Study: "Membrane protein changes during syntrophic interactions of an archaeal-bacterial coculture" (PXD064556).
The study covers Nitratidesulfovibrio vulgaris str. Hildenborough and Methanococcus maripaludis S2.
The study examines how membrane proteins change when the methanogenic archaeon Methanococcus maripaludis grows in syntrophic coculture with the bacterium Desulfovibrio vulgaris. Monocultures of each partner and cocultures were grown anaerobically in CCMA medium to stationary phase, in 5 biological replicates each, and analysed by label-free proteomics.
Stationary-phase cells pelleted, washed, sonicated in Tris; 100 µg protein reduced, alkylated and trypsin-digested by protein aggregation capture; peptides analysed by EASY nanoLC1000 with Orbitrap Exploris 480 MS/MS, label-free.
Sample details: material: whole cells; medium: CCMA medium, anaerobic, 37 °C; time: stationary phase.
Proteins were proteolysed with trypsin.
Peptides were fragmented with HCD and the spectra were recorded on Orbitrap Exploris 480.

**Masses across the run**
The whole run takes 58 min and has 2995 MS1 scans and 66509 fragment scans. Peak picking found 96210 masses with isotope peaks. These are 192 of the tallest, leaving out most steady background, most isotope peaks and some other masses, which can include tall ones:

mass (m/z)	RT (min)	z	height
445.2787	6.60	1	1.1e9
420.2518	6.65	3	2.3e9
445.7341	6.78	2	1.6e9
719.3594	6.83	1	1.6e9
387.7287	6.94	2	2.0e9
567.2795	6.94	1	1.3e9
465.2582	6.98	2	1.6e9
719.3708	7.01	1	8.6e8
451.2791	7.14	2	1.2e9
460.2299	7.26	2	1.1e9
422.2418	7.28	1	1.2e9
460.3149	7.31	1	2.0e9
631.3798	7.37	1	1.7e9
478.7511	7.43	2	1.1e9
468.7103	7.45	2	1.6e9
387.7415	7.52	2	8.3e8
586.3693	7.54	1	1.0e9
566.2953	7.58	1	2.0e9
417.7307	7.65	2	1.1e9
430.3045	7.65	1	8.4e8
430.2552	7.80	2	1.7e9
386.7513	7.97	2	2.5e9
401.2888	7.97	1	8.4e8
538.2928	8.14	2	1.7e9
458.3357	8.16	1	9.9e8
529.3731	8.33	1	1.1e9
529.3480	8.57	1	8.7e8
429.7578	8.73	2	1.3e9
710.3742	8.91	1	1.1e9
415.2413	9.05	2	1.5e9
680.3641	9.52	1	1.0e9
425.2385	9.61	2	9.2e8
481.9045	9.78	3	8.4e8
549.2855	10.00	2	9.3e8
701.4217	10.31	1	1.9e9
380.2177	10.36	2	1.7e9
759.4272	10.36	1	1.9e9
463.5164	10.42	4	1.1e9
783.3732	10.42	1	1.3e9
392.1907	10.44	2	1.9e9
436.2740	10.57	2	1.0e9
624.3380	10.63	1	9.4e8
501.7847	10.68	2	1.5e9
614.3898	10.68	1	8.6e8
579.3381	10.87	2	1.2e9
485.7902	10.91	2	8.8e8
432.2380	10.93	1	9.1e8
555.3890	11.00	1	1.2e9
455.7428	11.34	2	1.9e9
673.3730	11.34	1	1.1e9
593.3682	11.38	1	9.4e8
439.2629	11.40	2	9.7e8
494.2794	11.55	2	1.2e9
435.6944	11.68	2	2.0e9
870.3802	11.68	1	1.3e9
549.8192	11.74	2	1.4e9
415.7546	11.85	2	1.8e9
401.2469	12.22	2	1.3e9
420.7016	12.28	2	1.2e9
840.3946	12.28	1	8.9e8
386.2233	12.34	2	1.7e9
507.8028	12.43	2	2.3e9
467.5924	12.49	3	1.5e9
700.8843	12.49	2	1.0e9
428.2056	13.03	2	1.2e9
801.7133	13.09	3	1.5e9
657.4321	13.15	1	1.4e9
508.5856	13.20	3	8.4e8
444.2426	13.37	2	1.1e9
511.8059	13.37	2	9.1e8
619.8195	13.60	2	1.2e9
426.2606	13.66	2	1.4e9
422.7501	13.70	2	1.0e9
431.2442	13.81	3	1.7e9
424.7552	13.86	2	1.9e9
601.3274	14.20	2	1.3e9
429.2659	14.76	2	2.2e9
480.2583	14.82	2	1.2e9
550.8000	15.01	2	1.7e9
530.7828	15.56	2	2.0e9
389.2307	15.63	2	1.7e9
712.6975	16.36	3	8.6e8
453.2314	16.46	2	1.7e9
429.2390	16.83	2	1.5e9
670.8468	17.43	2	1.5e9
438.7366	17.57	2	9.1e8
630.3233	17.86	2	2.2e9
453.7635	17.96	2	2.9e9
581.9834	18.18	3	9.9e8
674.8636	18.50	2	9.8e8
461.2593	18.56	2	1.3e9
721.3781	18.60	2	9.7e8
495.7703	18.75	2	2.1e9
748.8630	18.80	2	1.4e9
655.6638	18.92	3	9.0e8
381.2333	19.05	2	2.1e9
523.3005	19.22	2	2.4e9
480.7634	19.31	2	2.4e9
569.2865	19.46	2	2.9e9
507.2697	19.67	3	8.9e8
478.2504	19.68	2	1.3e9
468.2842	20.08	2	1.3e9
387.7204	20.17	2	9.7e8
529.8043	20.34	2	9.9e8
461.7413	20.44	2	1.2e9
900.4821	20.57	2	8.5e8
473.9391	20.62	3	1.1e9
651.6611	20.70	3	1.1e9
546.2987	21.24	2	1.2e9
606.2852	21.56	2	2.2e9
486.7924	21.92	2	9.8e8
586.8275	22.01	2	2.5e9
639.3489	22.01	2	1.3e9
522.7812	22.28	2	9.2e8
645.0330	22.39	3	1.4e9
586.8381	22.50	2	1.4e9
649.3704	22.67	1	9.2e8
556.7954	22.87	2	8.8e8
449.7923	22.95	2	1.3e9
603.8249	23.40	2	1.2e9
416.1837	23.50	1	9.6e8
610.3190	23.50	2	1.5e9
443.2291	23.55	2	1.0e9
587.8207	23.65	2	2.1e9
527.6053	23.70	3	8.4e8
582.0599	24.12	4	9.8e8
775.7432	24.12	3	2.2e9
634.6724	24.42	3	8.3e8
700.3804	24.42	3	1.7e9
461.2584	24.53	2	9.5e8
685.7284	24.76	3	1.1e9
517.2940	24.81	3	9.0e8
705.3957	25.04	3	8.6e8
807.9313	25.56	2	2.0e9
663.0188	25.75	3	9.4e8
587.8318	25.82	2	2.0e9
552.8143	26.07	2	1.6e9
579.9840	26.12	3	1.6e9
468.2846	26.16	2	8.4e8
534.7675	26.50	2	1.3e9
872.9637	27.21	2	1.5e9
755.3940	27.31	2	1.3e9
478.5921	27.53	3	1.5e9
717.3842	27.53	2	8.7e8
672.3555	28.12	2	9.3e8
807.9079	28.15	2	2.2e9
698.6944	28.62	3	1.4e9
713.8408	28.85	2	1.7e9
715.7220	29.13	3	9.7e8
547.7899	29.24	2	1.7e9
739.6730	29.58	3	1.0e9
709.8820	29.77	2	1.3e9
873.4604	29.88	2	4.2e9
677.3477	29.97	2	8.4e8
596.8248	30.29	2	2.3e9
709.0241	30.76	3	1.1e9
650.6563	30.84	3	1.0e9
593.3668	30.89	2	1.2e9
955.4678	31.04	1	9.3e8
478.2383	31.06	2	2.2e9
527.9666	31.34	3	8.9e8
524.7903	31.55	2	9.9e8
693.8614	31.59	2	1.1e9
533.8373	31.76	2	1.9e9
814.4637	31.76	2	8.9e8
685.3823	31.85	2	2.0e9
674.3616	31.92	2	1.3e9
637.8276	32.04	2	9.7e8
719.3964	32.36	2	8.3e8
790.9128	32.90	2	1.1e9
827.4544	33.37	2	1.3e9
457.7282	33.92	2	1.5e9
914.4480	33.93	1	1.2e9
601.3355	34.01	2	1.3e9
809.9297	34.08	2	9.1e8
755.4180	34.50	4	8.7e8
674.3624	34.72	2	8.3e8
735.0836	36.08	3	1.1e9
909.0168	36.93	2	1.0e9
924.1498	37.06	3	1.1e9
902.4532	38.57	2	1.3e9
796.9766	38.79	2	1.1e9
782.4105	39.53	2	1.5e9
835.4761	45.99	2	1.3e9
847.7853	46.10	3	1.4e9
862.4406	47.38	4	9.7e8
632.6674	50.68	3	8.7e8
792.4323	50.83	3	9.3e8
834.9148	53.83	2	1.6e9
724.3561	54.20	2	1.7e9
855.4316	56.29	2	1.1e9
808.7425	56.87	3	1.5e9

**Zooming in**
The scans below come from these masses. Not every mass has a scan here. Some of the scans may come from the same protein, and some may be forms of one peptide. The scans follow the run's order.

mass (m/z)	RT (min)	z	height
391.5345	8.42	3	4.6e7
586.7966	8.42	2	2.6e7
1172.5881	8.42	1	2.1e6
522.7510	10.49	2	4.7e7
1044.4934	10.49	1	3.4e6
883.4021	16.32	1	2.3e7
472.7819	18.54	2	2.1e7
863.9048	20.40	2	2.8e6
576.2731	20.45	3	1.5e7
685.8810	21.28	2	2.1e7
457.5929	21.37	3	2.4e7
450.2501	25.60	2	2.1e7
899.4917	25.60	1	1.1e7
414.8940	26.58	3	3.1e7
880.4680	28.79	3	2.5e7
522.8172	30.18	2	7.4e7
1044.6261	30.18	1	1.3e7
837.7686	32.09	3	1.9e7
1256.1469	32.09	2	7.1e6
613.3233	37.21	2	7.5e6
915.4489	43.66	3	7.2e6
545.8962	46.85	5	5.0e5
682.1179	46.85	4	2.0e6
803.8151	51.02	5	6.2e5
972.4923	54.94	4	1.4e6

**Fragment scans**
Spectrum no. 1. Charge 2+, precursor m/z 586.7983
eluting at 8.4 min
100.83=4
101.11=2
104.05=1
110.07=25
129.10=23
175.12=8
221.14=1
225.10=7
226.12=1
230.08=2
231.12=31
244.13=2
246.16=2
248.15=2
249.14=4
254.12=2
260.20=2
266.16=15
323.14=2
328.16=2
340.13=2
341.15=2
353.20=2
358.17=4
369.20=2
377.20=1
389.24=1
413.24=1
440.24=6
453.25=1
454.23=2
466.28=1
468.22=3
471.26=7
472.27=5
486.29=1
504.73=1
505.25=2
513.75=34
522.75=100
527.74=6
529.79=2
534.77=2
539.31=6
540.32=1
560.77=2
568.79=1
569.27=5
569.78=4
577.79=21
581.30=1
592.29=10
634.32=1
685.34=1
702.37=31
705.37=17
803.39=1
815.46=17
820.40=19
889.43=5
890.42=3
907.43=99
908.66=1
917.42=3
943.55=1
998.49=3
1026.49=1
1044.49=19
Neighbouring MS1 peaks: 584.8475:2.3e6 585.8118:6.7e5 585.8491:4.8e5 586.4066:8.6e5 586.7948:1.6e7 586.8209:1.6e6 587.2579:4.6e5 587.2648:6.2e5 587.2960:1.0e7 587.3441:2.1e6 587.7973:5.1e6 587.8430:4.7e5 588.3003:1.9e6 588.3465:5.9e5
Rank 1: KHSDLSQMAR
Probability: 99%
Fragment matches: y1 = 175.12, y2 = 246.16, y3 = 377.20, y5 = 592.29, y6 = 705.37, y7 = 820.40, y8 = 907.43, y9 = 1044.49, y9++ = 522.75, b2 = 266.16, b3 = 353.20, b4 = 468.22, b5 = 581.30, y8-H2O = 889.43, y9-H2O = 1026.49, y9-H2O++ = 513.75, b2-H2O = 248.15, b2-NH3 = 249.14, a1 = 101.11, precursor-H2O++ = 577.79, internal HS = 225.10, internal HSD = 340.13, imm M = 104.05, imm H = 110.07
Looks chimeric with: NDKIYVAGHR (2+, m/z 586.82): b2 = 230.08, b3 = 358.17, y3 = 369.20, y4 = 440.24, b4 = 471.26, y5 = 539.31, b5 = 634.32, y6 = 702.37, y7 = 815.46, y8 = 943.55

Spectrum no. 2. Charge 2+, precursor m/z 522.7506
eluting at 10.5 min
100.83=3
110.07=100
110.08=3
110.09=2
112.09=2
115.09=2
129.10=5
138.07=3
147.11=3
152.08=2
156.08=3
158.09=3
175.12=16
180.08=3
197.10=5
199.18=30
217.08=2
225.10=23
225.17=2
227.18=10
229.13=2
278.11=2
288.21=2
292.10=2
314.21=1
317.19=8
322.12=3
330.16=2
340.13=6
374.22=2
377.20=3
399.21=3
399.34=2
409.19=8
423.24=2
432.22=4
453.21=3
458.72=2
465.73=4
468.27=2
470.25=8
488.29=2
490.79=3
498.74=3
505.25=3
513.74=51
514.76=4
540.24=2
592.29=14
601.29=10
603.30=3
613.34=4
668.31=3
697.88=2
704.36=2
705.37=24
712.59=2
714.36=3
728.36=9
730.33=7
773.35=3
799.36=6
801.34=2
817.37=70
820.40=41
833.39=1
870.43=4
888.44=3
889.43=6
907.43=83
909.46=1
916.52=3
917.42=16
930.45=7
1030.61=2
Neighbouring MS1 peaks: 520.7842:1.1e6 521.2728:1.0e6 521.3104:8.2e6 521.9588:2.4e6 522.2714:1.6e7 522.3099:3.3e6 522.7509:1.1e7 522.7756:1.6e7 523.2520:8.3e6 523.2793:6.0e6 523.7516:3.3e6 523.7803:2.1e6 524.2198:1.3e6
Against scan 1, the neutral mass is about 128.10 Da lighter. Recurring here: that scan's y1, y3, y5, y6, y7 and y8. Shifted by that mass: that scan's b3 to 225.10 (b2 here), b4 to 340.13 (b3 here), b5 to 453.21 (b4 here).
Rank 1: HSDLSQMAR
Probability: 99%
Fragment matches: y1 = 175.12, y3 = 377.20, y5 = 592.29, y6 = 705.37, y7 = 820.40, y8 = 907.43, b2 = 225.10, b3 = 340.13, b4 = 453.21, b5 = 540.24, y1-NH3 = 158.09, y2-NH3 = 229.13, y8-H2O = 889.43, b3-H2O = 322.12, a2 = 197.10, precursor-H2O++ = 513.74, imm H = 110.07, imm R-NH3 = 112.09
Looks chimeric with: IISEMAHSR (2+, m/z 522.27): b2 = 227.18, b3 = 314.21, y3 = 399.21, y4 = 470.25, y5 = 601.29, y6 = 730.33, y7 = 817.37, y8 = 930.45

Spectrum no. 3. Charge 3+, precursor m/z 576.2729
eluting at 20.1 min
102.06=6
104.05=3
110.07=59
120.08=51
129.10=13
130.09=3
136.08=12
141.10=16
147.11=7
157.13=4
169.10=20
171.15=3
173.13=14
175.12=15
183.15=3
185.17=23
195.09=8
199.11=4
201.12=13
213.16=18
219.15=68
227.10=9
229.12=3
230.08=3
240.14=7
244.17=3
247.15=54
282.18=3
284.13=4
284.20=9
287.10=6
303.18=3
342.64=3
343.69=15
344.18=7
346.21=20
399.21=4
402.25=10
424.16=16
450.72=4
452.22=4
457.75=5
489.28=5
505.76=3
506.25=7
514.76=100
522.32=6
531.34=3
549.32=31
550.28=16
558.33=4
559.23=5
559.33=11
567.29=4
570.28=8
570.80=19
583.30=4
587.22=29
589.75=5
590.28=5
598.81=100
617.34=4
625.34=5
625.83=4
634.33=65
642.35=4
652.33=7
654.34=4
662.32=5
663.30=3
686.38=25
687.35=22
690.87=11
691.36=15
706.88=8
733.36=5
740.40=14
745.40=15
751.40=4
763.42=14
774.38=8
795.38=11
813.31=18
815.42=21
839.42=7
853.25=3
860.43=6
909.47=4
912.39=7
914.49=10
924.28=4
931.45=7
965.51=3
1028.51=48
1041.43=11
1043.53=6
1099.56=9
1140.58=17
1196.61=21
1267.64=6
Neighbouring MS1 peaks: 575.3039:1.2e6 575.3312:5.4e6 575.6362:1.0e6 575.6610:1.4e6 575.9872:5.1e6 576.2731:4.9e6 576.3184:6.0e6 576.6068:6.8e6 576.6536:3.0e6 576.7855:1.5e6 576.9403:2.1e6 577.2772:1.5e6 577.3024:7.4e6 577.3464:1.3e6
Rank 1: HGNDYPEVEHFVQR
Probability: 99%
Fragment matches: y1 = 175.12, y2 = 303.18, y3 = 402.25, y4 = 549.32, y5 = 686.38, y5++ = 343.69, y6 = 815.42, y7 = 914.49, y7++ = 457.75, y8 = 1043.53, y9 = 1140.58, y9++ = 570.80, y10++ = 652.33, y13++ = 795.38, b2 = 195.09, b4 = 424.16, b5 = 587.22, b6++ = 342.64, b8 = 912.39, b9 = 1041.43, b10++ = 589.75, y6-H2O++ = 399.21, a5 = 559.23, internal GND = 287.10, imm E = 102.06, imm H = 110.07, imm F = 120.08, imm Y = 136.08

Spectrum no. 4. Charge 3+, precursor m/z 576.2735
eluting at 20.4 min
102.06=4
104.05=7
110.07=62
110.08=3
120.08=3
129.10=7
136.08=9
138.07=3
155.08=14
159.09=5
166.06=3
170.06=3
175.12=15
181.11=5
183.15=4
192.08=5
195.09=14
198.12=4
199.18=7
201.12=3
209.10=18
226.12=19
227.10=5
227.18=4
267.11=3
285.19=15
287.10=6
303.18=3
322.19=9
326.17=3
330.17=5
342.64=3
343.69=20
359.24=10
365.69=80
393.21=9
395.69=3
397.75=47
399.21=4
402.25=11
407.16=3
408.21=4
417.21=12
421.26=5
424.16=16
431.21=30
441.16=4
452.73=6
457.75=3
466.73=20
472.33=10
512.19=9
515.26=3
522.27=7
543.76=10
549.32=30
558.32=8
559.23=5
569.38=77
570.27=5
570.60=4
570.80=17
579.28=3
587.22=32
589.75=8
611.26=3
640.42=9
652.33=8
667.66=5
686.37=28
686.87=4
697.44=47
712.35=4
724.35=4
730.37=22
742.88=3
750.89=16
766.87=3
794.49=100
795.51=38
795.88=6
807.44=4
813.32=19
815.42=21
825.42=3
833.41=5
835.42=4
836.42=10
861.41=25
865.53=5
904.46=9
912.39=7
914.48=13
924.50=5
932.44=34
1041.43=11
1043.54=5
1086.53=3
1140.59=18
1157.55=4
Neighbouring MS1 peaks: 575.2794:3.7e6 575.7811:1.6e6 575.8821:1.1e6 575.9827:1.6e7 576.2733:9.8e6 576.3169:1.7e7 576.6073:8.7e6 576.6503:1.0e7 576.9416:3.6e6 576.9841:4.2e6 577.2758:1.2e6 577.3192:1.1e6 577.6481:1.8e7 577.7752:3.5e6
Same precursor as scan 3 and at about the same time. Shared peaks include scan 3's y5++, y6, y7, y7++, y8, y9, y9++ and y10++.
Rank 1: HGNDYPEVEHFVQR
Probability: 99%
Fragment matches: y1 = 175.12, y2 = 303.18, y3 = 402.25, y4 = 549.32, y5 = 686.37, y5++ = 343.69, y6 = 815.42, y6++ = 408.21, y7 = 914.48, y7++ = 457.75, y8 = 1043.54, y8++ = 522.27, y9 = 1140.59, y9++ = 570.80, y10++ = 652.33, y12++ = 766.87, b2 = 195.09, b4 = 424.16, b5 = 587.22, b6++ = 342.64, b7 = 813.32, b7++ = 407.16, b8 = 912.39, b9 = 1041.43, b10++ = 589.75, y6-H2O++ = 399.21, a5 = 559.23, precursor-H2O+++ = 570.27, precursor-NH3+++ = 570.60, internal GND = 287.10, internal PEV = 326.17, imm E = 102.06, imm H = 110.07, imm F = 120.08, imm Y = 136.08
Looks chimeric with: AHLVHGDMAPGAPIALR (3+, m/z 575.98): b2 = 209.10, b3 = 322.19, y3 = 359.24, b4 = 421.26, y4 = 472.33, b5 = 558.32, y5 = 569.38, y6 = 640.42, y7 = 697.44, b7 = 730.37, y8 = 794.49, b8 = 861.41, y9 = 865.53, b9 = 932.44, b12 = 1157.55

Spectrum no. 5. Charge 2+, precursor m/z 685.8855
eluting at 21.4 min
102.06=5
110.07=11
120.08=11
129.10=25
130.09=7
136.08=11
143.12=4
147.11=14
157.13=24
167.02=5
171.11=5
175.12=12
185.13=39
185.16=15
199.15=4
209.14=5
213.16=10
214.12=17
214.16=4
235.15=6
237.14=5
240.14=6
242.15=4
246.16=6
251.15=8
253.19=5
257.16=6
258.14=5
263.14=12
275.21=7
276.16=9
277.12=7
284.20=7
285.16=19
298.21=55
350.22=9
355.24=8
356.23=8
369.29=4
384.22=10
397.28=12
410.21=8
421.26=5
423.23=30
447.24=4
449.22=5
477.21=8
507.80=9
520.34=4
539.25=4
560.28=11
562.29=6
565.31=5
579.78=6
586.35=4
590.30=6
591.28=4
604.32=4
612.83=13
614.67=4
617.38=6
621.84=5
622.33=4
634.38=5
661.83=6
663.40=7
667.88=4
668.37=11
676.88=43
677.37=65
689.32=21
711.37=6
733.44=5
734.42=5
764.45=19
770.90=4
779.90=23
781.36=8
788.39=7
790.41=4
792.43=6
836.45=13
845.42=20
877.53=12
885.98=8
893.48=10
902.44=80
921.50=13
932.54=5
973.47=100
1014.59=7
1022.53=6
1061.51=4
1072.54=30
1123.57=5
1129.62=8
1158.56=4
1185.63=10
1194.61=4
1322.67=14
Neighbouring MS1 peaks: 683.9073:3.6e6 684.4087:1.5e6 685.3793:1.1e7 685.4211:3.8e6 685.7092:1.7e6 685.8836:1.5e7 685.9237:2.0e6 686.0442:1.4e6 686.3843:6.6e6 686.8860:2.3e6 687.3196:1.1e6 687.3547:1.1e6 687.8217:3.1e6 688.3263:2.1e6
Rank 1: QLDHLFNISRK
Probability: 98%
Fragment matches: y1 = 147.11, y5 = 617.38, y6 = 764.45, y7 = 877.53, y8 = 1014.59, y8++ = 507.80, y9 = 1129.62, y9++ = 565.31, b2 = 242.15, b10++ = 612.83, y1-H2O = 129.10, y1-NH3 = 130.09, b4-NH3 = 477.21, b5-NH3 = 590.30, b10-NH3++ = 604.32, a2 = 214.16, precursor-H2O++ = 676.88, precursor-NH3++ = 677.37, imm H = 110.07, imm F = 120.08
Looks chimeric with: AILVAGGVEANEAR (2+, m/z 685.38): y1 = 175.12, b2 = 185.13, y2 = 246.16, b3 = 298.21, b4 = 397.28, y5 = 560.28, y6 = 689.32, y7 = 788.39, y8 = 845.42, y9 = 902.44, y10 = 973.47, y11 = 1072.54, y12 = 1185.63

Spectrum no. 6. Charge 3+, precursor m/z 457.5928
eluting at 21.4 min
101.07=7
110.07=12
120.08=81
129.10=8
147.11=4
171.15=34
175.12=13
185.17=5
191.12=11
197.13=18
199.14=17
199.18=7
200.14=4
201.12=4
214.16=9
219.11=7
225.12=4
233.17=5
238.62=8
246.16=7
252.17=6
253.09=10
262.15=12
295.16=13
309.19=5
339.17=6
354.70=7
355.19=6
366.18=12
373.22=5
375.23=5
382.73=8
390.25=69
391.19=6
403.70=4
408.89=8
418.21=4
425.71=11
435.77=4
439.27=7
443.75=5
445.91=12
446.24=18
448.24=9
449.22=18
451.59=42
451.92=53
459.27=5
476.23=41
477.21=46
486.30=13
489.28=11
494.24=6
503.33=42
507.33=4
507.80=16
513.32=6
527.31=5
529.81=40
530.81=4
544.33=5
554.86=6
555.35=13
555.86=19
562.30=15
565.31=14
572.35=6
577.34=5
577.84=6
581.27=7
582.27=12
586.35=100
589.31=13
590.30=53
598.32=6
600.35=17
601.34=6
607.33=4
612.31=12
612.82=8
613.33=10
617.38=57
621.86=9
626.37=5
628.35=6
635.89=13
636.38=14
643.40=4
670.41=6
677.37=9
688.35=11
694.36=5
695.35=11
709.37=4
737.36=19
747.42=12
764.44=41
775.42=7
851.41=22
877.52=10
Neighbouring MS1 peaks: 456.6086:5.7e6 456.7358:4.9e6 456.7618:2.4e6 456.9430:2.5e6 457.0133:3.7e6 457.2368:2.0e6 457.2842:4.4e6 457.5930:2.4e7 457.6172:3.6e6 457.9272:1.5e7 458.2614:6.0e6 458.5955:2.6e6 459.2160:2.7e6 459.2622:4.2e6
The same neutral mass as scan 5, at another charge and at about the same time. The peaks in common include that scan's b10++, y1, y5, y6, y7, y8++ and y9++.
Rank 1: QLDHLFNISRK
Probability: 99%
Fragment matches: y1 = 147.11, y3 = 390.25, y4 = 503.33, y4++ = 252.17, y5 = 617.38, y5++ = 309.19, y6 = 764.44, y6++ = 382.73, y7 = 877.52, y7++ = 439.27, y8++ = 507.80, y9++ = 565.31, y10++ = 621.86, b4 = 494.24, b5 = 607.33, b10++ = 612.82, y1-H2O = 129.10, y3-NH3 = 373.22, y5-NH3 = 600.35, y6-NH3 = 747.42, b2-NH3 = 225.12, b3-H2O = 339.17, b4-H2O = 476.23, b4-NH3 = 477.21, b4-H2O++ = 238.62, b5-H2O = 589.31, b5-NH3 = 590.30, b5-H2O++ = 295.16, b6-NH3 = 737.36, b7-NH3 = 851.41, b7-H2O++ = 425.71, a1 = 101.07, a2 = 214.16, precursor-H2O+++ = 451.59, precursor-NH3+++ = 451.92, internal IS = 201.12, internal DH = 253.09, internal LDH = 366.18, imm H = 110.07, imm F = 120.08, b10++ 13C = 613.33

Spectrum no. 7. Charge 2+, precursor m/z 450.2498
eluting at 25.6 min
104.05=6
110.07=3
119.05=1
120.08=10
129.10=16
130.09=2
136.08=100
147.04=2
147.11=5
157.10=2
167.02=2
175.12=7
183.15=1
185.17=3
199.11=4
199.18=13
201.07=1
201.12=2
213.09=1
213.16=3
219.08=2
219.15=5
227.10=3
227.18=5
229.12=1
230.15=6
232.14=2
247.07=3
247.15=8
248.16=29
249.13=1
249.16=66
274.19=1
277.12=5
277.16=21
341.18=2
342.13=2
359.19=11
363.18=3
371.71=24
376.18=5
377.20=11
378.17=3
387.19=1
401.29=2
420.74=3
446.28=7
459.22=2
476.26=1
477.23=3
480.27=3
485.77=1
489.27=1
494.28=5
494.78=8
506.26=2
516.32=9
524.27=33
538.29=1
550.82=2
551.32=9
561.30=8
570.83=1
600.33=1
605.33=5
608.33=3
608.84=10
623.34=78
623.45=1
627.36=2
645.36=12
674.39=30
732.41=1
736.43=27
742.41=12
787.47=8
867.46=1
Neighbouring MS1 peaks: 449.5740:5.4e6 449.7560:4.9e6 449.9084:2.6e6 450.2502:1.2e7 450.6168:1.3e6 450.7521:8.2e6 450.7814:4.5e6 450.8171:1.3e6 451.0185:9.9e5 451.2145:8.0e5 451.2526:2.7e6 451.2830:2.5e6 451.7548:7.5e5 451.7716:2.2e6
Rank 1: YLVFETK
Probability: 99%
Fragment matches: y1 = 147.11, y2 = 248.16, y3 = 377.20, y4 = 524.27, y5 = 623.34, y6 = 736.43, b2 = 277.16, y1-H2O = 129.10, y1-NH3 = 130.09, y2-H2O = 230.15, y3-H2O = 359.19, y4-H2O = 506.26, y5-H2O = 605.33, a2 = 249.16, internal LV-CO = 185.17, internal LV = 213.16, internal VF-CO = 219.15, internal VF = 247.15, internal FE = 277.12, internal FET = 378.17, internal VFET = 477.23, imm F = 120.08, imm Y = 136.08
Looks chimeric with: GVPEDLLR (2+, m/z 449.76): b2 = 157.10, y1 = 175.12, y3 = 401.29, y4 = 516.32, y5 = 645.36, y6 = 742.41

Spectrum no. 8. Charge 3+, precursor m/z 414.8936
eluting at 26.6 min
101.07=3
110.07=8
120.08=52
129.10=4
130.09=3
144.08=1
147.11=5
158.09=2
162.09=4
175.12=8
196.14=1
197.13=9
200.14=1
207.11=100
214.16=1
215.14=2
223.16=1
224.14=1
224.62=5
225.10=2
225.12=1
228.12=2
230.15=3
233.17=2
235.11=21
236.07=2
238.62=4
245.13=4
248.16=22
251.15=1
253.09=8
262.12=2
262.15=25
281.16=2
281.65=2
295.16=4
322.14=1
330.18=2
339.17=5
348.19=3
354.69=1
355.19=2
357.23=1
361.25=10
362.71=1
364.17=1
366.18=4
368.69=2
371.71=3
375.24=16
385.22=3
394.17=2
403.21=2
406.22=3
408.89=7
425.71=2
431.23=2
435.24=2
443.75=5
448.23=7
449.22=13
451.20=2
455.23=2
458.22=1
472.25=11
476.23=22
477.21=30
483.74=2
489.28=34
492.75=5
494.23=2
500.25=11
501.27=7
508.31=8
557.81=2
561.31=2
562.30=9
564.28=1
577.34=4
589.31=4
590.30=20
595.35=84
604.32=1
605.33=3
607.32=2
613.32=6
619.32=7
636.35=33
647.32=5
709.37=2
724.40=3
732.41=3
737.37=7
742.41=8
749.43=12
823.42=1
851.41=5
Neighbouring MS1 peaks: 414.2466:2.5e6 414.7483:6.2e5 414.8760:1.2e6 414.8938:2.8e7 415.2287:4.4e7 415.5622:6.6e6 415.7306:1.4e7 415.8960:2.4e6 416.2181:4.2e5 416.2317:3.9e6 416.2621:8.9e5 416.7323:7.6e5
Against scan 5, this peptide measures about 128.10 Da lighter. Shifted by that mass, divided by the ion's charge: scan 5's y5 to 489.28 (y4 here), y6 to 636.35 (y5 here), y7 to 749.43 (y6 here), y8++ to 443.75 (y7++ here), y9++ to 501.27 (y8++ here).
Rank 1: QLDHLFNISR
Probability: 99%
Fragment matches: y1 = 175.12, y2 = 262.15, y3 = 375.24, y4 = 489.28, y5 = 636.35, y6 = 749.43, y7++ = 443.75, y8++ = 501.27, y9++ = 557.81, b4 = 494.23, b5 = 607.32, y1-NH3 = 158.09, y2-NH3 = 245.13, y3-H2O = 357.23, y4-NH3 = 472.25, y5-NH3 = 619.32, y6-NH3 = 732.41, y7-NH3++ = 435.24, y8-NH3++ = 492.75, b2-H2O = 224.14, b2-NH3 = 225.12, b3-H2O = 339.17, b4-H2O = 476.23, b4-NH3 = 477.21, b4-H2O++ = 238.62, b5-H2O = 589.31, b5-NH3 = 590.30, b5-H2O++ = 295.16, b6-NH3 = 737.37, b6-H2O++ = 368.69, b7-NH3 = 851.41, b7-H2O++ = 425.71, a1 = 101.07, a2 = 214.16, precursor-H2O+++ = 408.89, internal DH-CO = 225.10, internal DH = 253.09, internal FN = 262.12, internal LDH = 366.18, imm H = 110.07, imm F = 120.08
Looks chimeric with: SFSFITK (2+, m/z 415.23): y1 = 147.11, b2 = 235.11, y2 = 248.16, b3 = 322.14, y3 = 361.25, y4 = 508.31, y5 = 595.35, y6 = 742.41

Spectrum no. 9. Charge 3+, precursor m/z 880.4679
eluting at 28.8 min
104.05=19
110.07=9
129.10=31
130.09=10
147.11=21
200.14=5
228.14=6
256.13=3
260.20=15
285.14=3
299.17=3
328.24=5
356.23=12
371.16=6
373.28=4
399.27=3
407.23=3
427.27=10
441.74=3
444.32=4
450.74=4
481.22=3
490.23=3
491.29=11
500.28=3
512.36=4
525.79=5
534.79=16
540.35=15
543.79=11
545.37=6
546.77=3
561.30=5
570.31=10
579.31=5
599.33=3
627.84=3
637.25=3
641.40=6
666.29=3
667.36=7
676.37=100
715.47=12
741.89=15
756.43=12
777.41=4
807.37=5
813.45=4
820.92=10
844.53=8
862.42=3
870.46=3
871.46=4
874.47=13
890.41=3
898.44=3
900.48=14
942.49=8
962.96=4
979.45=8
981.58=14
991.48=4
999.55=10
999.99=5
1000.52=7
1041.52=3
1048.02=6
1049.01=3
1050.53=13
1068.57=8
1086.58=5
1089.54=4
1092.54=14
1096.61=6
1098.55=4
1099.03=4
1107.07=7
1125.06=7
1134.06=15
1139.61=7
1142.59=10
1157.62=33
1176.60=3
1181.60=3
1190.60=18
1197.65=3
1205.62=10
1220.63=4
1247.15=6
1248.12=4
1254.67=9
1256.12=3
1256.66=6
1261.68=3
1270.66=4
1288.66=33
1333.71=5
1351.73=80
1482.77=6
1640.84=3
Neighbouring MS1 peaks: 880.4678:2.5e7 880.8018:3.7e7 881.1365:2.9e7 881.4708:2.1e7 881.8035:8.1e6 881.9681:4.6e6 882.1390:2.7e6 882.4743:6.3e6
Rank 1: KAGVALTDGSVSAMPGTDHEGITALIK
Probability: 99%
Fragment matches: y1 = 147.11, y2 = 260.20, y3 = 373.28, y4 = 444.32, y5 = 545.37, y7 = 715.47, y8 = 844.53, y9 = 981.58, y9++ = 491.29, y10 = 1096.61, y11 = 1197.65, y11++ = 599.33, y12 = 1254.67, y12++ = 627.84, y13 = 1351.73, y13++ = 676.37, y14 = 1482.77, y14++ = 741.89, y15++ = 777.41, y16 = 1640.84, y16++ = 820.92, y17++ = 870.46, y19++ = 942.49, y20++ = 999.99, y21++ = 1050.53, y22++ = 1107.07, y23++ = 1142.59, y25++ = 1220.63, b2 = 200.14, b4 = 356.23, b5 = 427.27, b6 = 540.35, b7 = 641.40, b8 = 756.43, b9 = 813.45, b9++ = 407.23, b10 = 900.48, b10++ = 450.74, b11 = 999.55, b11++ = 500.28, b12 = 1086.58, b12++ = 543.79, b13 = 1157.62, b13++ = 579.31, b14 = 1288.66, b19++ = 898.44, b20++ = 962.96, b21++ = 991.48, b22++ = 1048.02, b23++ = 1098.55, b24++ = 1134.06, b25++ = 1190.60, b26++ = 1247.15, y1-H2O = 129.10, y1-NH3 = 130.09, y13-H2O = 1333.71, y13-H2O++ = 667.36, y21-H2O++ = 1041.52, b10-H2O++ = 441.74, b12-H2O = 1068.57, b12-H2O++ = 534.79, b13-H2O = 1139.61, b13-H2O++ = 570.31, b14-H2O = 1270.66, b23-H2O++ = 1089.54, b24-H2O++ = 1125.06, b25-H2O++ = 1181.60, a4 = 328.24, a5 = 399.27, a6 = 512.36, precursor-H2O+++ = 874.47, internal AGV = 228.14, internal PGT = 256.13, internal AGVA = 299.17, internal PGTD = 371.16, imm M = 104.05, imm H = 110.07

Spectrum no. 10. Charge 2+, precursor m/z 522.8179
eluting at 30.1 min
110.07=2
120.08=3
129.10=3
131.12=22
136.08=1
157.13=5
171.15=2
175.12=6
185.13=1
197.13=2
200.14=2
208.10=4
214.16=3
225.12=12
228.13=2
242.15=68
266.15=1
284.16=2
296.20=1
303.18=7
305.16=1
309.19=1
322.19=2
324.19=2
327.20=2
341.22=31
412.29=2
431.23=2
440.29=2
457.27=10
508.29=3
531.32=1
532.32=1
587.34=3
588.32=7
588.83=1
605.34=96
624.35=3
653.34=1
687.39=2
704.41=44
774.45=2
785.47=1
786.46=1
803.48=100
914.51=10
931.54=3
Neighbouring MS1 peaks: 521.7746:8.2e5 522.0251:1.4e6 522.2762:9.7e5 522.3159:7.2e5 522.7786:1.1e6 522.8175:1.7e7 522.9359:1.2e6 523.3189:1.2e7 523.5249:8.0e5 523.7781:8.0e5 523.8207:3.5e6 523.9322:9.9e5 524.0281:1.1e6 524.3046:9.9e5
Rank 1: LQVVPSVFR
Probability: 99%
Fragment matches: y1 = 175.12, y2 = 322.19, y4 = 508.29, y5 = 605.34, y5++ = 303.18, y6 = 704.41, y7 = 803.48, y8 = 931.54, b2 = 242.15, b3 = 341.22, b4 = 440.29, y2-NH3 = 305.16, y5-H2O = 587.34, y5-NH3 = 588.32, y6-NH3 = 687.39, y7-H2O = 785.47, y7-NH3 = 786.46, y8-NH3 = 914.51, y8-H2O++ = 457.27, b2-NH3 = 225.12, b3-NH3 = 324.19, a2 = 214.16, a4 = 412.29, internal VP = 197.13, internal QV-CO = 200.14, internal QV = 228.13, internal VPS-H2O = 266.15, internal VPS = 284.16, internal VVP = 296.20, internal QVV = 327.20, imm F = 120.08

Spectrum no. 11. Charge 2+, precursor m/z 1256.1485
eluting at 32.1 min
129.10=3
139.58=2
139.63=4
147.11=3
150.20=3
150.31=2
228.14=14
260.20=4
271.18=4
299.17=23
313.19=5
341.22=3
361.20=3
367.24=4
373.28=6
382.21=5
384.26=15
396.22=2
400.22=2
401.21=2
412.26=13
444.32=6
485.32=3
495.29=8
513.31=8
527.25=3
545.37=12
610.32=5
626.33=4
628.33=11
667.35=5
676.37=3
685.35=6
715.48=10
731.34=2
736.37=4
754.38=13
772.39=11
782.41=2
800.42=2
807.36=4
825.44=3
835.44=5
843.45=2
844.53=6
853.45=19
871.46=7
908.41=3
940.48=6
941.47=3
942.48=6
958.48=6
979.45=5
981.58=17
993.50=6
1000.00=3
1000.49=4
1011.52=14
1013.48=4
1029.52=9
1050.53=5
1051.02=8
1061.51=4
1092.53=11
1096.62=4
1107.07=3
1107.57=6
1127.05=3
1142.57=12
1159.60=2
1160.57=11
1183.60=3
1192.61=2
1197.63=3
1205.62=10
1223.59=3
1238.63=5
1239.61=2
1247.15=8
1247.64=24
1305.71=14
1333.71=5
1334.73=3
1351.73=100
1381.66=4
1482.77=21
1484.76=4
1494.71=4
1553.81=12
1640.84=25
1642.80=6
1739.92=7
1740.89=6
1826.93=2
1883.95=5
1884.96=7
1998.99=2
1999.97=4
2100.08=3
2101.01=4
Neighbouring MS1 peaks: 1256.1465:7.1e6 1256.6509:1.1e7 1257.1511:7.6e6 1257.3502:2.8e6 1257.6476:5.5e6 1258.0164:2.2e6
Compared with scan 9, the neutral mass is about 128.10 Da lighter. The peaks in common include that scan's y13++, y14, y16, y19++, y20++, y21++, y22++ and y23++. Shifted by that mass: that scan's b4 to 228.14 (b3 here), b5 to 299.17 (b4 here), b6 to 412.26 (b5 here), b7 to 513.31 (b6 here), b8 to 628.33 (b7 here).
Rank 1: AGVALTDGSVSAMPGTDHEGITALIK
Probability: 99%
Fragment matches: y1 = 147.11, y2 = 260.20, y3 = 373.28, y4 = 444.32, y5 = 545.37, y7 = 715.48, y8 = 844.53, y9 = 981.58, y10 = 1096.62, y13 = 1351.73, y13++ = 676.37, y14 = 1482.77, y15 = 1553.81, y16 = 1640.84, y17 = 1739.92, y18 = 1826.93, y19 = 1883.95, y19++ = 942.48, y20 = 1998.99, y20++ = 1000.00, y21++ = 1050.53, y22++ = 1107.07, y23++ = 1142.57, b3 = 228.14, b4 = 299.17, b5 = 412.26, b6 = 513.31, b7 = 628.33, b8 = 685.35, b9 = 772.39, b10 = 871.46, b11 = 958.48, b12 = 1029.52, b13 = 1160.57, y1-H2O = 129.10, y13-H2O = 1333.71, y24-NH3++ = 1183.60, b6-H2O = 495.29, b7-H2O = 610.32, b8-H2O = 667.35, b9-H2O = 754.38, b10-H2O = 853.45, b11-H2O = 940.48, b12-H2O = 1011.52, b14-H2O = 1239.61, a4 = 271.18, a5 = 384.26, precursor-H2O++ = 1247.15, precursor-NH3++ = 1247.64, internal GVAL = 341.22, internal ALTD = 401.21, y20++ 13C = 1000.49, y22++ 13C = 1107.57, y19 13C = 1884.96, y20 13C = 1999.97

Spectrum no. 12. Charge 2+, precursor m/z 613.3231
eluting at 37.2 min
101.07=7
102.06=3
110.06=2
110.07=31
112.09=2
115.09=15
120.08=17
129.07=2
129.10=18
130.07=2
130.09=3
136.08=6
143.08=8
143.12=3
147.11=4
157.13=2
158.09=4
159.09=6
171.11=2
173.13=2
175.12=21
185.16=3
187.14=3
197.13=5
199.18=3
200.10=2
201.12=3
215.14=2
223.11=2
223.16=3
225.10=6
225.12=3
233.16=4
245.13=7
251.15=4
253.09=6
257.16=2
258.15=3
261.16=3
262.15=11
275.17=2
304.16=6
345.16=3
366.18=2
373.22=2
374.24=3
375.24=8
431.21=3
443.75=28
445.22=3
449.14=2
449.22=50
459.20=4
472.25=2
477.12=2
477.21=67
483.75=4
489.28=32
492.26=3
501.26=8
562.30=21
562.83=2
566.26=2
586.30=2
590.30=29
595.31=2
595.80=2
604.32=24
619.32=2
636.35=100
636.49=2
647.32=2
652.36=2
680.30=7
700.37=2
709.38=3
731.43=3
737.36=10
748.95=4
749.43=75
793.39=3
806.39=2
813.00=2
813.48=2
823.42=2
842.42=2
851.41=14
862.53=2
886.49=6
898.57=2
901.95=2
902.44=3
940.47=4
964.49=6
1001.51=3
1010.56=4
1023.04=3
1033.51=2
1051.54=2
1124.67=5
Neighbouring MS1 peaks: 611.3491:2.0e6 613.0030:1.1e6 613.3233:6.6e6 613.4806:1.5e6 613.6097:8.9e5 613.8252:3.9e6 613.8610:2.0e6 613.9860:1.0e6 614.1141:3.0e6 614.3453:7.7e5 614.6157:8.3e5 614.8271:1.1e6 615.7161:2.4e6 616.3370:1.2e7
Compared with scan 8, the neutral mass is about 17.03 Da lighter. The peaks in common include that scan's y1, y2, y4, y5, y6, y7++ and y8++. Shifted by that mass: scan 8's b4 to 477.21, b5 to 590.30.
Rank 1: [Gln->pyro-Glu]-QLDHLFNISR
Probability: 99%
Fragment matches: y1 = 175.12, y2 = 262.15, y4 = 489.28, y5 = 636.35, y6 = 749.43, y7 = 886.49, y7++ = 443.75, y8 = 1001.51, y8++ = 501.26, b2 = 225.12, b4 = 477.21, b5 = 590.30, b6 = 737.36, b7 = 851.41, b8 = 964.49, y1-NH3 = 158.09, y2-NH3 = 245.13, y4-NH3 = 472.25, y5-NH3 = 619.32, y8-H2O++ = 492.26, b4-H2O = 459.20, b9-H2O = 1033.51, a2 = 197.13, a4 = 449.22, a5 = 562.30, a7 = 823.42, precursor-H2O++ = 604.32, internal IS-CO = 173.13, internal IS = 201.12, internal HL-CO = 223.16, internal DH-CO = 225.10, internal LF-CO = 233.16, internal HL = 251.15, internal DH = 253.09, internal LF = 261.16, internal LDH = 366.18, imm Q = 101.07, imm H = 110.07, imm R-NH3 = 112.09, imm F = 120.08
Looks chimeric with: AAGATGWIVKPFKPEQLLAVVQK (4+, m/z 613.61): b2 = 143.08, y1 = 147.11, b3 = 200.10, y2 = 275.17, y3 = 374.24, y8 = 898.57, y10 = 1124.67

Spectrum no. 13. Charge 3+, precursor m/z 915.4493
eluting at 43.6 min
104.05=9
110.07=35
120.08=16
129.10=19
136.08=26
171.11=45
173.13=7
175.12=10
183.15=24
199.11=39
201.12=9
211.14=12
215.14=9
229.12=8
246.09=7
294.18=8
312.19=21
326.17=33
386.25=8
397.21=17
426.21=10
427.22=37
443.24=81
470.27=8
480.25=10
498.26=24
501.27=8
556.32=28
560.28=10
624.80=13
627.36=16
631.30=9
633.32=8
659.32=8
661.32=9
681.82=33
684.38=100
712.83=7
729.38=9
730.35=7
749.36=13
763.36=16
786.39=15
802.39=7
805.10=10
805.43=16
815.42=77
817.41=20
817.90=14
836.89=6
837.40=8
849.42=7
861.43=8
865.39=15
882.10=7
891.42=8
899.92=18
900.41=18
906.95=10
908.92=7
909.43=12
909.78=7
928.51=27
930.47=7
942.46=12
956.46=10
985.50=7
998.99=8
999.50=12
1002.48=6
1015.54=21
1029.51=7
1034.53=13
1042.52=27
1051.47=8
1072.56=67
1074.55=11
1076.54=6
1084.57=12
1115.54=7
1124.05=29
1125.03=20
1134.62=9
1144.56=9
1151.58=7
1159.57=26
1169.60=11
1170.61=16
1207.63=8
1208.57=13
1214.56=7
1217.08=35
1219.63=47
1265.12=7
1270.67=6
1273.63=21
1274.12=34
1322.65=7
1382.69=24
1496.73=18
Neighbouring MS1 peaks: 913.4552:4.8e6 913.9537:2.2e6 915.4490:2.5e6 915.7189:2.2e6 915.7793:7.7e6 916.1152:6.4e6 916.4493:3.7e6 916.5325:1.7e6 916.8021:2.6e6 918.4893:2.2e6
Rank 1: TPLDAYSLSYHNYFGSLMGALPNGR
Probability: 99%
Fragment matches: y1 = 175.12, y4 = 443.24, y5 = 556.32, y6 = 627.36, y7 = 684.38, y8 = 815.42, y9 = 928.51, y10 = 1015.54, y11 = 1072.56, y12 = 1219.63, y13 = 1382.69, y14 = 1496.73, y15++ = 817.41, y17++ = 942.46, y18++ = 998.99, y19++ = 1042.52, y20++ = 1124.05, y21++ = 1159.57, y22++ = 1217.08, y23++ = 1273.63, y23+++ = 849.42, b2 = 199.11, b3 = 312.19, b4 = 427.22, b5 = 498.26, b6 = 661.32, b8 = 861.43, b11++ = 624.80, b12++ = 681.82, b13++ = 763.36, b14++ = 836.89, b16++ = 908.92, y4-NH3 = 426.21, y20-NH3++ = 1115.54, y22-NH3++ = 1208.57, y23-NH3++ = 1265.12, b3-H2O = 294.18, b5-H2O = 480.25, b7-H2O = 730.35, b9-H2O = 930.47, b16-H2O++ = 899.92, b16-NH3++ = 900.41, b17-H2O++ = 956.46, a2 = 171.11, precursor-H2O+++ = 909.43, precursor-NH3+++ = 909.78, internal SL-CO = 173.13, internal PL-CO = 183.15, internal SL = 201.12, internal PL = 211.14, internal LD = 229.12, internal PLD = 326.17, internal PLDA = 397.21, internal PLDAY = 560.28, imm M = 104.05, imm H = 110.07, imm F = 120.08, imm Y = 136.08, b14++ 13C = 837.40

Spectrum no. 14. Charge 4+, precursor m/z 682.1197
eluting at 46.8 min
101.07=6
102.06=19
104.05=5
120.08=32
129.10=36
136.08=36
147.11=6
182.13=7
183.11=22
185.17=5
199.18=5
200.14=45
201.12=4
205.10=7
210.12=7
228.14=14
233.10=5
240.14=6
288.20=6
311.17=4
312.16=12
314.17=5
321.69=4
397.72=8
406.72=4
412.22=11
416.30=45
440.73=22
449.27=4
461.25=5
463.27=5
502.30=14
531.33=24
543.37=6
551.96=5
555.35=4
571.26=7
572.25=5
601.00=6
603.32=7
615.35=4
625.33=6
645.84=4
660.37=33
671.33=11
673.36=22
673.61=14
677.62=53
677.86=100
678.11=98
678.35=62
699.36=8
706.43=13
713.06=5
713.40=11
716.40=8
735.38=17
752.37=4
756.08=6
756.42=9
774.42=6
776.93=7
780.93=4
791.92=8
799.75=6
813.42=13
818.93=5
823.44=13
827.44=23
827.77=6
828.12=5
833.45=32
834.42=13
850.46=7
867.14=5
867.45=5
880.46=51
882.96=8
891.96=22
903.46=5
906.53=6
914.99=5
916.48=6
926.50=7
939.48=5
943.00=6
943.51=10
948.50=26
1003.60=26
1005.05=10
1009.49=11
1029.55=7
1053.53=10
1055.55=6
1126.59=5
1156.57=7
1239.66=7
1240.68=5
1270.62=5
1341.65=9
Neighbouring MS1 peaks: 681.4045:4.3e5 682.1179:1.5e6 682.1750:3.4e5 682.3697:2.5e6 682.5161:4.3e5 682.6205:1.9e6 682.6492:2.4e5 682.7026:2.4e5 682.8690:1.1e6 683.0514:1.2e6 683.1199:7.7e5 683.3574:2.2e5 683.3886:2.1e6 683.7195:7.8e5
Rank 1: QVTMEKLLEALKANFEGYEDIRK
Probability: 99%
Fragment matches: y1 = 147.11, y3 = 416.30, y4 = 531.33, y5 = 660.37, y6 = 823.44, y6++ = 412.22, y7 = 880.46, y7++ = 440.73, y8 = 1009.49, y9 = 1156.57, y10 = 1270.62, y11 = 1341.65, y11++ = 671.33, y12++ = 735.38, y13++ = 791.92, y14++ = 827.44, y14+++ = 551.96, y15++ = 891.96, y16++ = 948.50, y17++ = 1005.05, y18+++ = 713.06, y19+++ = 756.08, y20+++ = 799.75, y21+++ = 833.45, y21++++ = 625.33, b2 = 228.14, y1-H2O = 129.10, y5-H2O++ = 321.69, y14-NH3++ = 818.93, y15-H2O++ = 882.96, y16-H2O++ = 939.48, b2-H2O = 210.12, b3-H2O = 311.17, b3-NH3 = 312.16, b5-H2O = 571.26, b5-NH3 = 572.25, b6-H2O = 699.36, b7-NH3 = 813.42, b7-H2O++ = 406.72, b8-NH3 = 926.50, b8-H2O++ = 463.27, b9-NH3 = 1055.55, b10-NH3 = 1126.59, b11-NH3 = 1239.66, b14-NH3++ = 776.93, b15-NH3++ = 850.46, b16-NH3++ = 914.99, b17-H2O++ = 943.00, a1 = 101.07, a2 = 200.14, precursor-H2O++++ = 677.62, precursor-NH3++++ = 677.86, internal VT-H2O = 183.11, internal VT = 201.12, internal TM-CO = 205.10, internal TM = 233.10, internal LEA = 314.17, internal KANF = 461.25, imm E = 102.06, imm M = 104.05, imm F = 120.08, imm Y = 136.08, precursor-NH3++++ 13C = 678.11, precursor-NH3++++ 13C2 = 678.35, y18+++ 13C = 713.40, y19+++ 13C = 756.42

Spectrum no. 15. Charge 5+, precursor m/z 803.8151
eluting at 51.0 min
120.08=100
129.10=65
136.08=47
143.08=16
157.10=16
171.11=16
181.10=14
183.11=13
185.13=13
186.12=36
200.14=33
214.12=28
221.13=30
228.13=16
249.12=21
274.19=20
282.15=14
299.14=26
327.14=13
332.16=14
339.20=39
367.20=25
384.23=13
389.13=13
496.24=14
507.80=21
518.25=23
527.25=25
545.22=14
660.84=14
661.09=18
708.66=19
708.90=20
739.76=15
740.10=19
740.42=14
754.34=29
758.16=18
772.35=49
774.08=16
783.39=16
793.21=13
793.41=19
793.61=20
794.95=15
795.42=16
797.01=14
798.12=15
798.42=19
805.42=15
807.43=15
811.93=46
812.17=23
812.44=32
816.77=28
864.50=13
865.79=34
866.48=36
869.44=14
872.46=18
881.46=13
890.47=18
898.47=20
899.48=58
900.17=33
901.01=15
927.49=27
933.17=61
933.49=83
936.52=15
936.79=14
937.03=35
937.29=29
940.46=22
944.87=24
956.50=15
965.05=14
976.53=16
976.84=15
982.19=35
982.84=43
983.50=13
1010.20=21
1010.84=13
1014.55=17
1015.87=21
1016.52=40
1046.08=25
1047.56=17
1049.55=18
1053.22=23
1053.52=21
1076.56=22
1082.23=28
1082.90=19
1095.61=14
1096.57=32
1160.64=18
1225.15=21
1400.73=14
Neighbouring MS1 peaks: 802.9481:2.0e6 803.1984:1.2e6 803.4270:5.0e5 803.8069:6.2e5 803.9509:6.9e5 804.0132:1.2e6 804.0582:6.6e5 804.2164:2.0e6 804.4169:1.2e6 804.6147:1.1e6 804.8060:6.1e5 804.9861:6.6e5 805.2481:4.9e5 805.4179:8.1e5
Rank 1: QVGVESGDPTTFTTFEEVYEATKKQLDHLFNISRK
Probability: 90%
Fragment matches: y8++ = 507.80, y14++ = 864.50, y17++ = 1046.08, y18++ = 1095.61, y20+++ = 816.77, y21+++ = 865.79, y22+++ = 899.48, y23+++ = 933.17, y24+++ = 982.19, y25+++ = 1015.87, y26+++ = 1049.55, b2 = 228.13, b4 = 384.23, b8 = 772.35, y1-H2O = 129.10, b4-NH3 = 367.20, b5-NH3 = 496.24, b8-H2O = 754.34, a2 = 200.14, internal ESGD = 389.13, imm F = 120.08, imm Y = 136.08

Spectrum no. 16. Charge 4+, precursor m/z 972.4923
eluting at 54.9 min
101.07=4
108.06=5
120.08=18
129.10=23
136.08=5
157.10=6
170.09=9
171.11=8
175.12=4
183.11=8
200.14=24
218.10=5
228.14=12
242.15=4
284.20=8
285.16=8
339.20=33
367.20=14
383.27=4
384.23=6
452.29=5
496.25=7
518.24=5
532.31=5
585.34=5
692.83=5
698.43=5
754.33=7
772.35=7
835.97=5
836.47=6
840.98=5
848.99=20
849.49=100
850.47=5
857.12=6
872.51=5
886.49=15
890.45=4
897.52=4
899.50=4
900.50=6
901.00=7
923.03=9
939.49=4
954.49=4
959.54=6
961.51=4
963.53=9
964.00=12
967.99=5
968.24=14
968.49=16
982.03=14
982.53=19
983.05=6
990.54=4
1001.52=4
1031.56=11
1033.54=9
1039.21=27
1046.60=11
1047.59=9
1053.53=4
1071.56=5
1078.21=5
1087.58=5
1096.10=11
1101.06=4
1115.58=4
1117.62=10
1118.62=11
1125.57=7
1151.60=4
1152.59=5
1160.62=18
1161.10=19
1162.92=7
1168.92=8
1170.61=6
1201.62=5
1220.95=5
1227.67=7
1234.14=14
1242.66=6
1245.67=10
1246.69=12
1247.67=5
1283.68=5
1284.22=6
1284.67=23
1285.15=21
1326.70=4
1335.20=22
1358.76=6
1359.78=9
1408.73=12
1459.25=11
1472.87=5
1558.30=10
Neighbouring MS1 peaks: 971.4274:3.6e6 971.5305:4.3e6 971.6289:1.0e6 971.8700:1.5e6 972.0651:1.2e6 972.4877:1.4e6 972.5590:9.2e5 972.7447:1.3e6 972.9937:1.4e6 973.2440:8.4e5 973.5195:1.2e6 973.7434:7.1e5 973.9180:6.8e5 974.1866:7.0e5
Compared with scan 15, this peptide measures about 128.10 Da lighter. Shared peaks include scan 15's b2, b4 and b8. Shifted by that mass, divided by the ion's charge: scan 15's y17++ to 982.03 (y16++ here), y18++ to 1031.56 (y17++ here), y23+++ to 890.45 (y22+++ here), y24+++ to 939.49 (y23+++ here).
Rank 1: QVGVESGDPTTFTTFEEVYEATKKQLDHLFNISR
Probability: 99%
Fragment matches: y1 = 175.12, y7 = 886.49, y8 = 1001.52, y10 = 1242.66, y14++ = 835.97, y15++ = 900.50, y16++ = 982.03, y17++ = 1031.56, y18++ = 1096.10, y19++ = 1160.62, y20++ = 1234.14, y21++ = 1284.67, y22++ = 1335.20, y22+++ = 890.45, y23++ = 1408.73, y23+++ = 939.49, y24++ = 1459.25, y26++ = 1558.30, y26+++ = 1039.21, y29+++ = 1125.57, y31+++ = 1201.62, b2 = 228.14, b3 = 285.16, b4 = 384.23, b8 = 772.35, y18-NH3++ = 1087.58, y19-H2O++ = 1151.60, y22-NH3++ = 1326.70, b4-NH3 = 367.20, b5-NH3 = 496.25, b8-H2O = 754.33, a1 = 101.07, a2 = 200.14, precursor-H2O++++ = 967.99, precursor-NH3++++ = 968.24, imm F = 120.08, imm Y = 136.08, y14++ 13C = 836.47, y15++ 13C = 901.00, precursor-NH3++++ 13C = 968.49, y16++ 13C = 982.53
Looks chimeric with: VFPGALLQASSGAVLQAVSK (2+, m/z 972.06): y5 = 532.31, b6 = 585.34, b7 = 698.43, b9 = 897.52, y12 = 1117.62

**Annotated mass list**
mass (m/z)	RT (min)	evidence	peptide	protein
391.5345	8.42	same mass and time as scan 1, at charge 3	KHSDLSQMAR	Formate acetyltransferase, putative (Q729S7)
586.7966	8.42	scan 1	KHSDLSQMAR	Formate acetyltransferase, putative (Q729S7)
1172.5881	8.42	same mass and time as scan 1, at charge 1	KHSDLSQMAR	Formate acetyltransferase, putative (Q729S7)
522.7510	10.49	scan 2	HSDLSQMAR	Formate acetyltransferase, putative (Q729S7)
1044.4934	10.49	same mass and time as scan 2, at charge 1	HSDLSQMAR	Formate acetyltransferase, putative (Q729S7)
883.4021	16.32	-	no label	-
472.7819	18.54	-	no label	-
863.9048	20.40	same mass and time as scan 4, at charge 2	HGNDYPEVEHFVQR	Formate acetyltransferase, putative (Q729S7)
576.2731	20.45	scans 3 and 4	HGNDYPEVEHFVQR	Formate acetyltransferase, putative (Q729S7)
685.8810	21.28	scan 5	QLDHLFNISRK	Formate acetyltransferase, putative (Q729S7)
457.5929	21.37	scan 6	QLDHLFNISRK	Formate acetyltransferase, putative (Q729S7)
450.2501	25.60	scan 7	YLVFETK	Formate acetyltransferase, putative (Q729S7)
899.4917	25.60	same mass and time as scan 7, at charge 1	YLVFETK	Formate acetyltransferase, putative (Q729S7)
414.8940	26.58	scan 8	QLDHLFNISR	Formate acetyltransferase, putative (Q729S7)
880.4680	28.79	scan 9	KAGVALTDGSVSAMPGTDHEGITALIK	Formate acetyltransferase, putative (Q729S7)
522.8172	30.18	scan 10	LQVVPSVFR	Formate acetyltransferase, putative (Q729S7)
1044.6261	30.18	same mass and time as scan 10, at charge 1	LQVVPSVFR	Formate acetyltransferase, putative (Q729S7)
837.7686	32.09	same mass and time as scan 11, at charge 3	AGVALTDGSVSAMPGTDHEGITALIK	Formate acetyltransferase, putative (Q729S7)
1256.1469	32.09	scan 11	AGVALTDGSVSAMPGTDHEGITALIK	Formate acetyltransferase, putative (Q729S7)
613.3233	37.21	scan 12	[Gln->pyro-Glu]-QLDHLFNISR	Formate acetyltransferase, putative (Q729S7)
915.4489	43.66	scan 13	TPLDAYSLSYHNYFGSLMGALPNGR	Formate acetyltransferase, putative (Q729S7)
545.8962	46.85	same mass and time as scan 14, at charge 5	QVTMEKLLEALKANFEGYEDIRK	Formate acetyltransferase, putative (Q729S7)
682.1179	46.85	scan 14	QVTMEKLLEALKANFEGYEDIRK	Formate acetyltransferase, putative (Q729S7)
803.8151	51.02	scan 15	QVGVESGDPTTFTTFEEVYEATKKQLDHLFNISRK	Formate acetyltransferase, putative (Q729S7)
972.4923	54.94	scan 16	QVGVESGDPTTFTTFEEVYEATKKQLDHLFNISR	Formate acetyltransferase, putative (Q729S7)

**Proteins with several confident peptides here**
- Scans 1, 2, 3, 4, 5, 6, 7, 8, 9, 10, 11, 12, 13, 14, 15 and 16: 13 peptides of Formate acetyltransferase, putative (DVU_2272, Q729S7, Nitratidesulfovibrio vulgaris). These scans cover residues 498-550, 593-622, 630-643 and 664-715 of its 817 residues.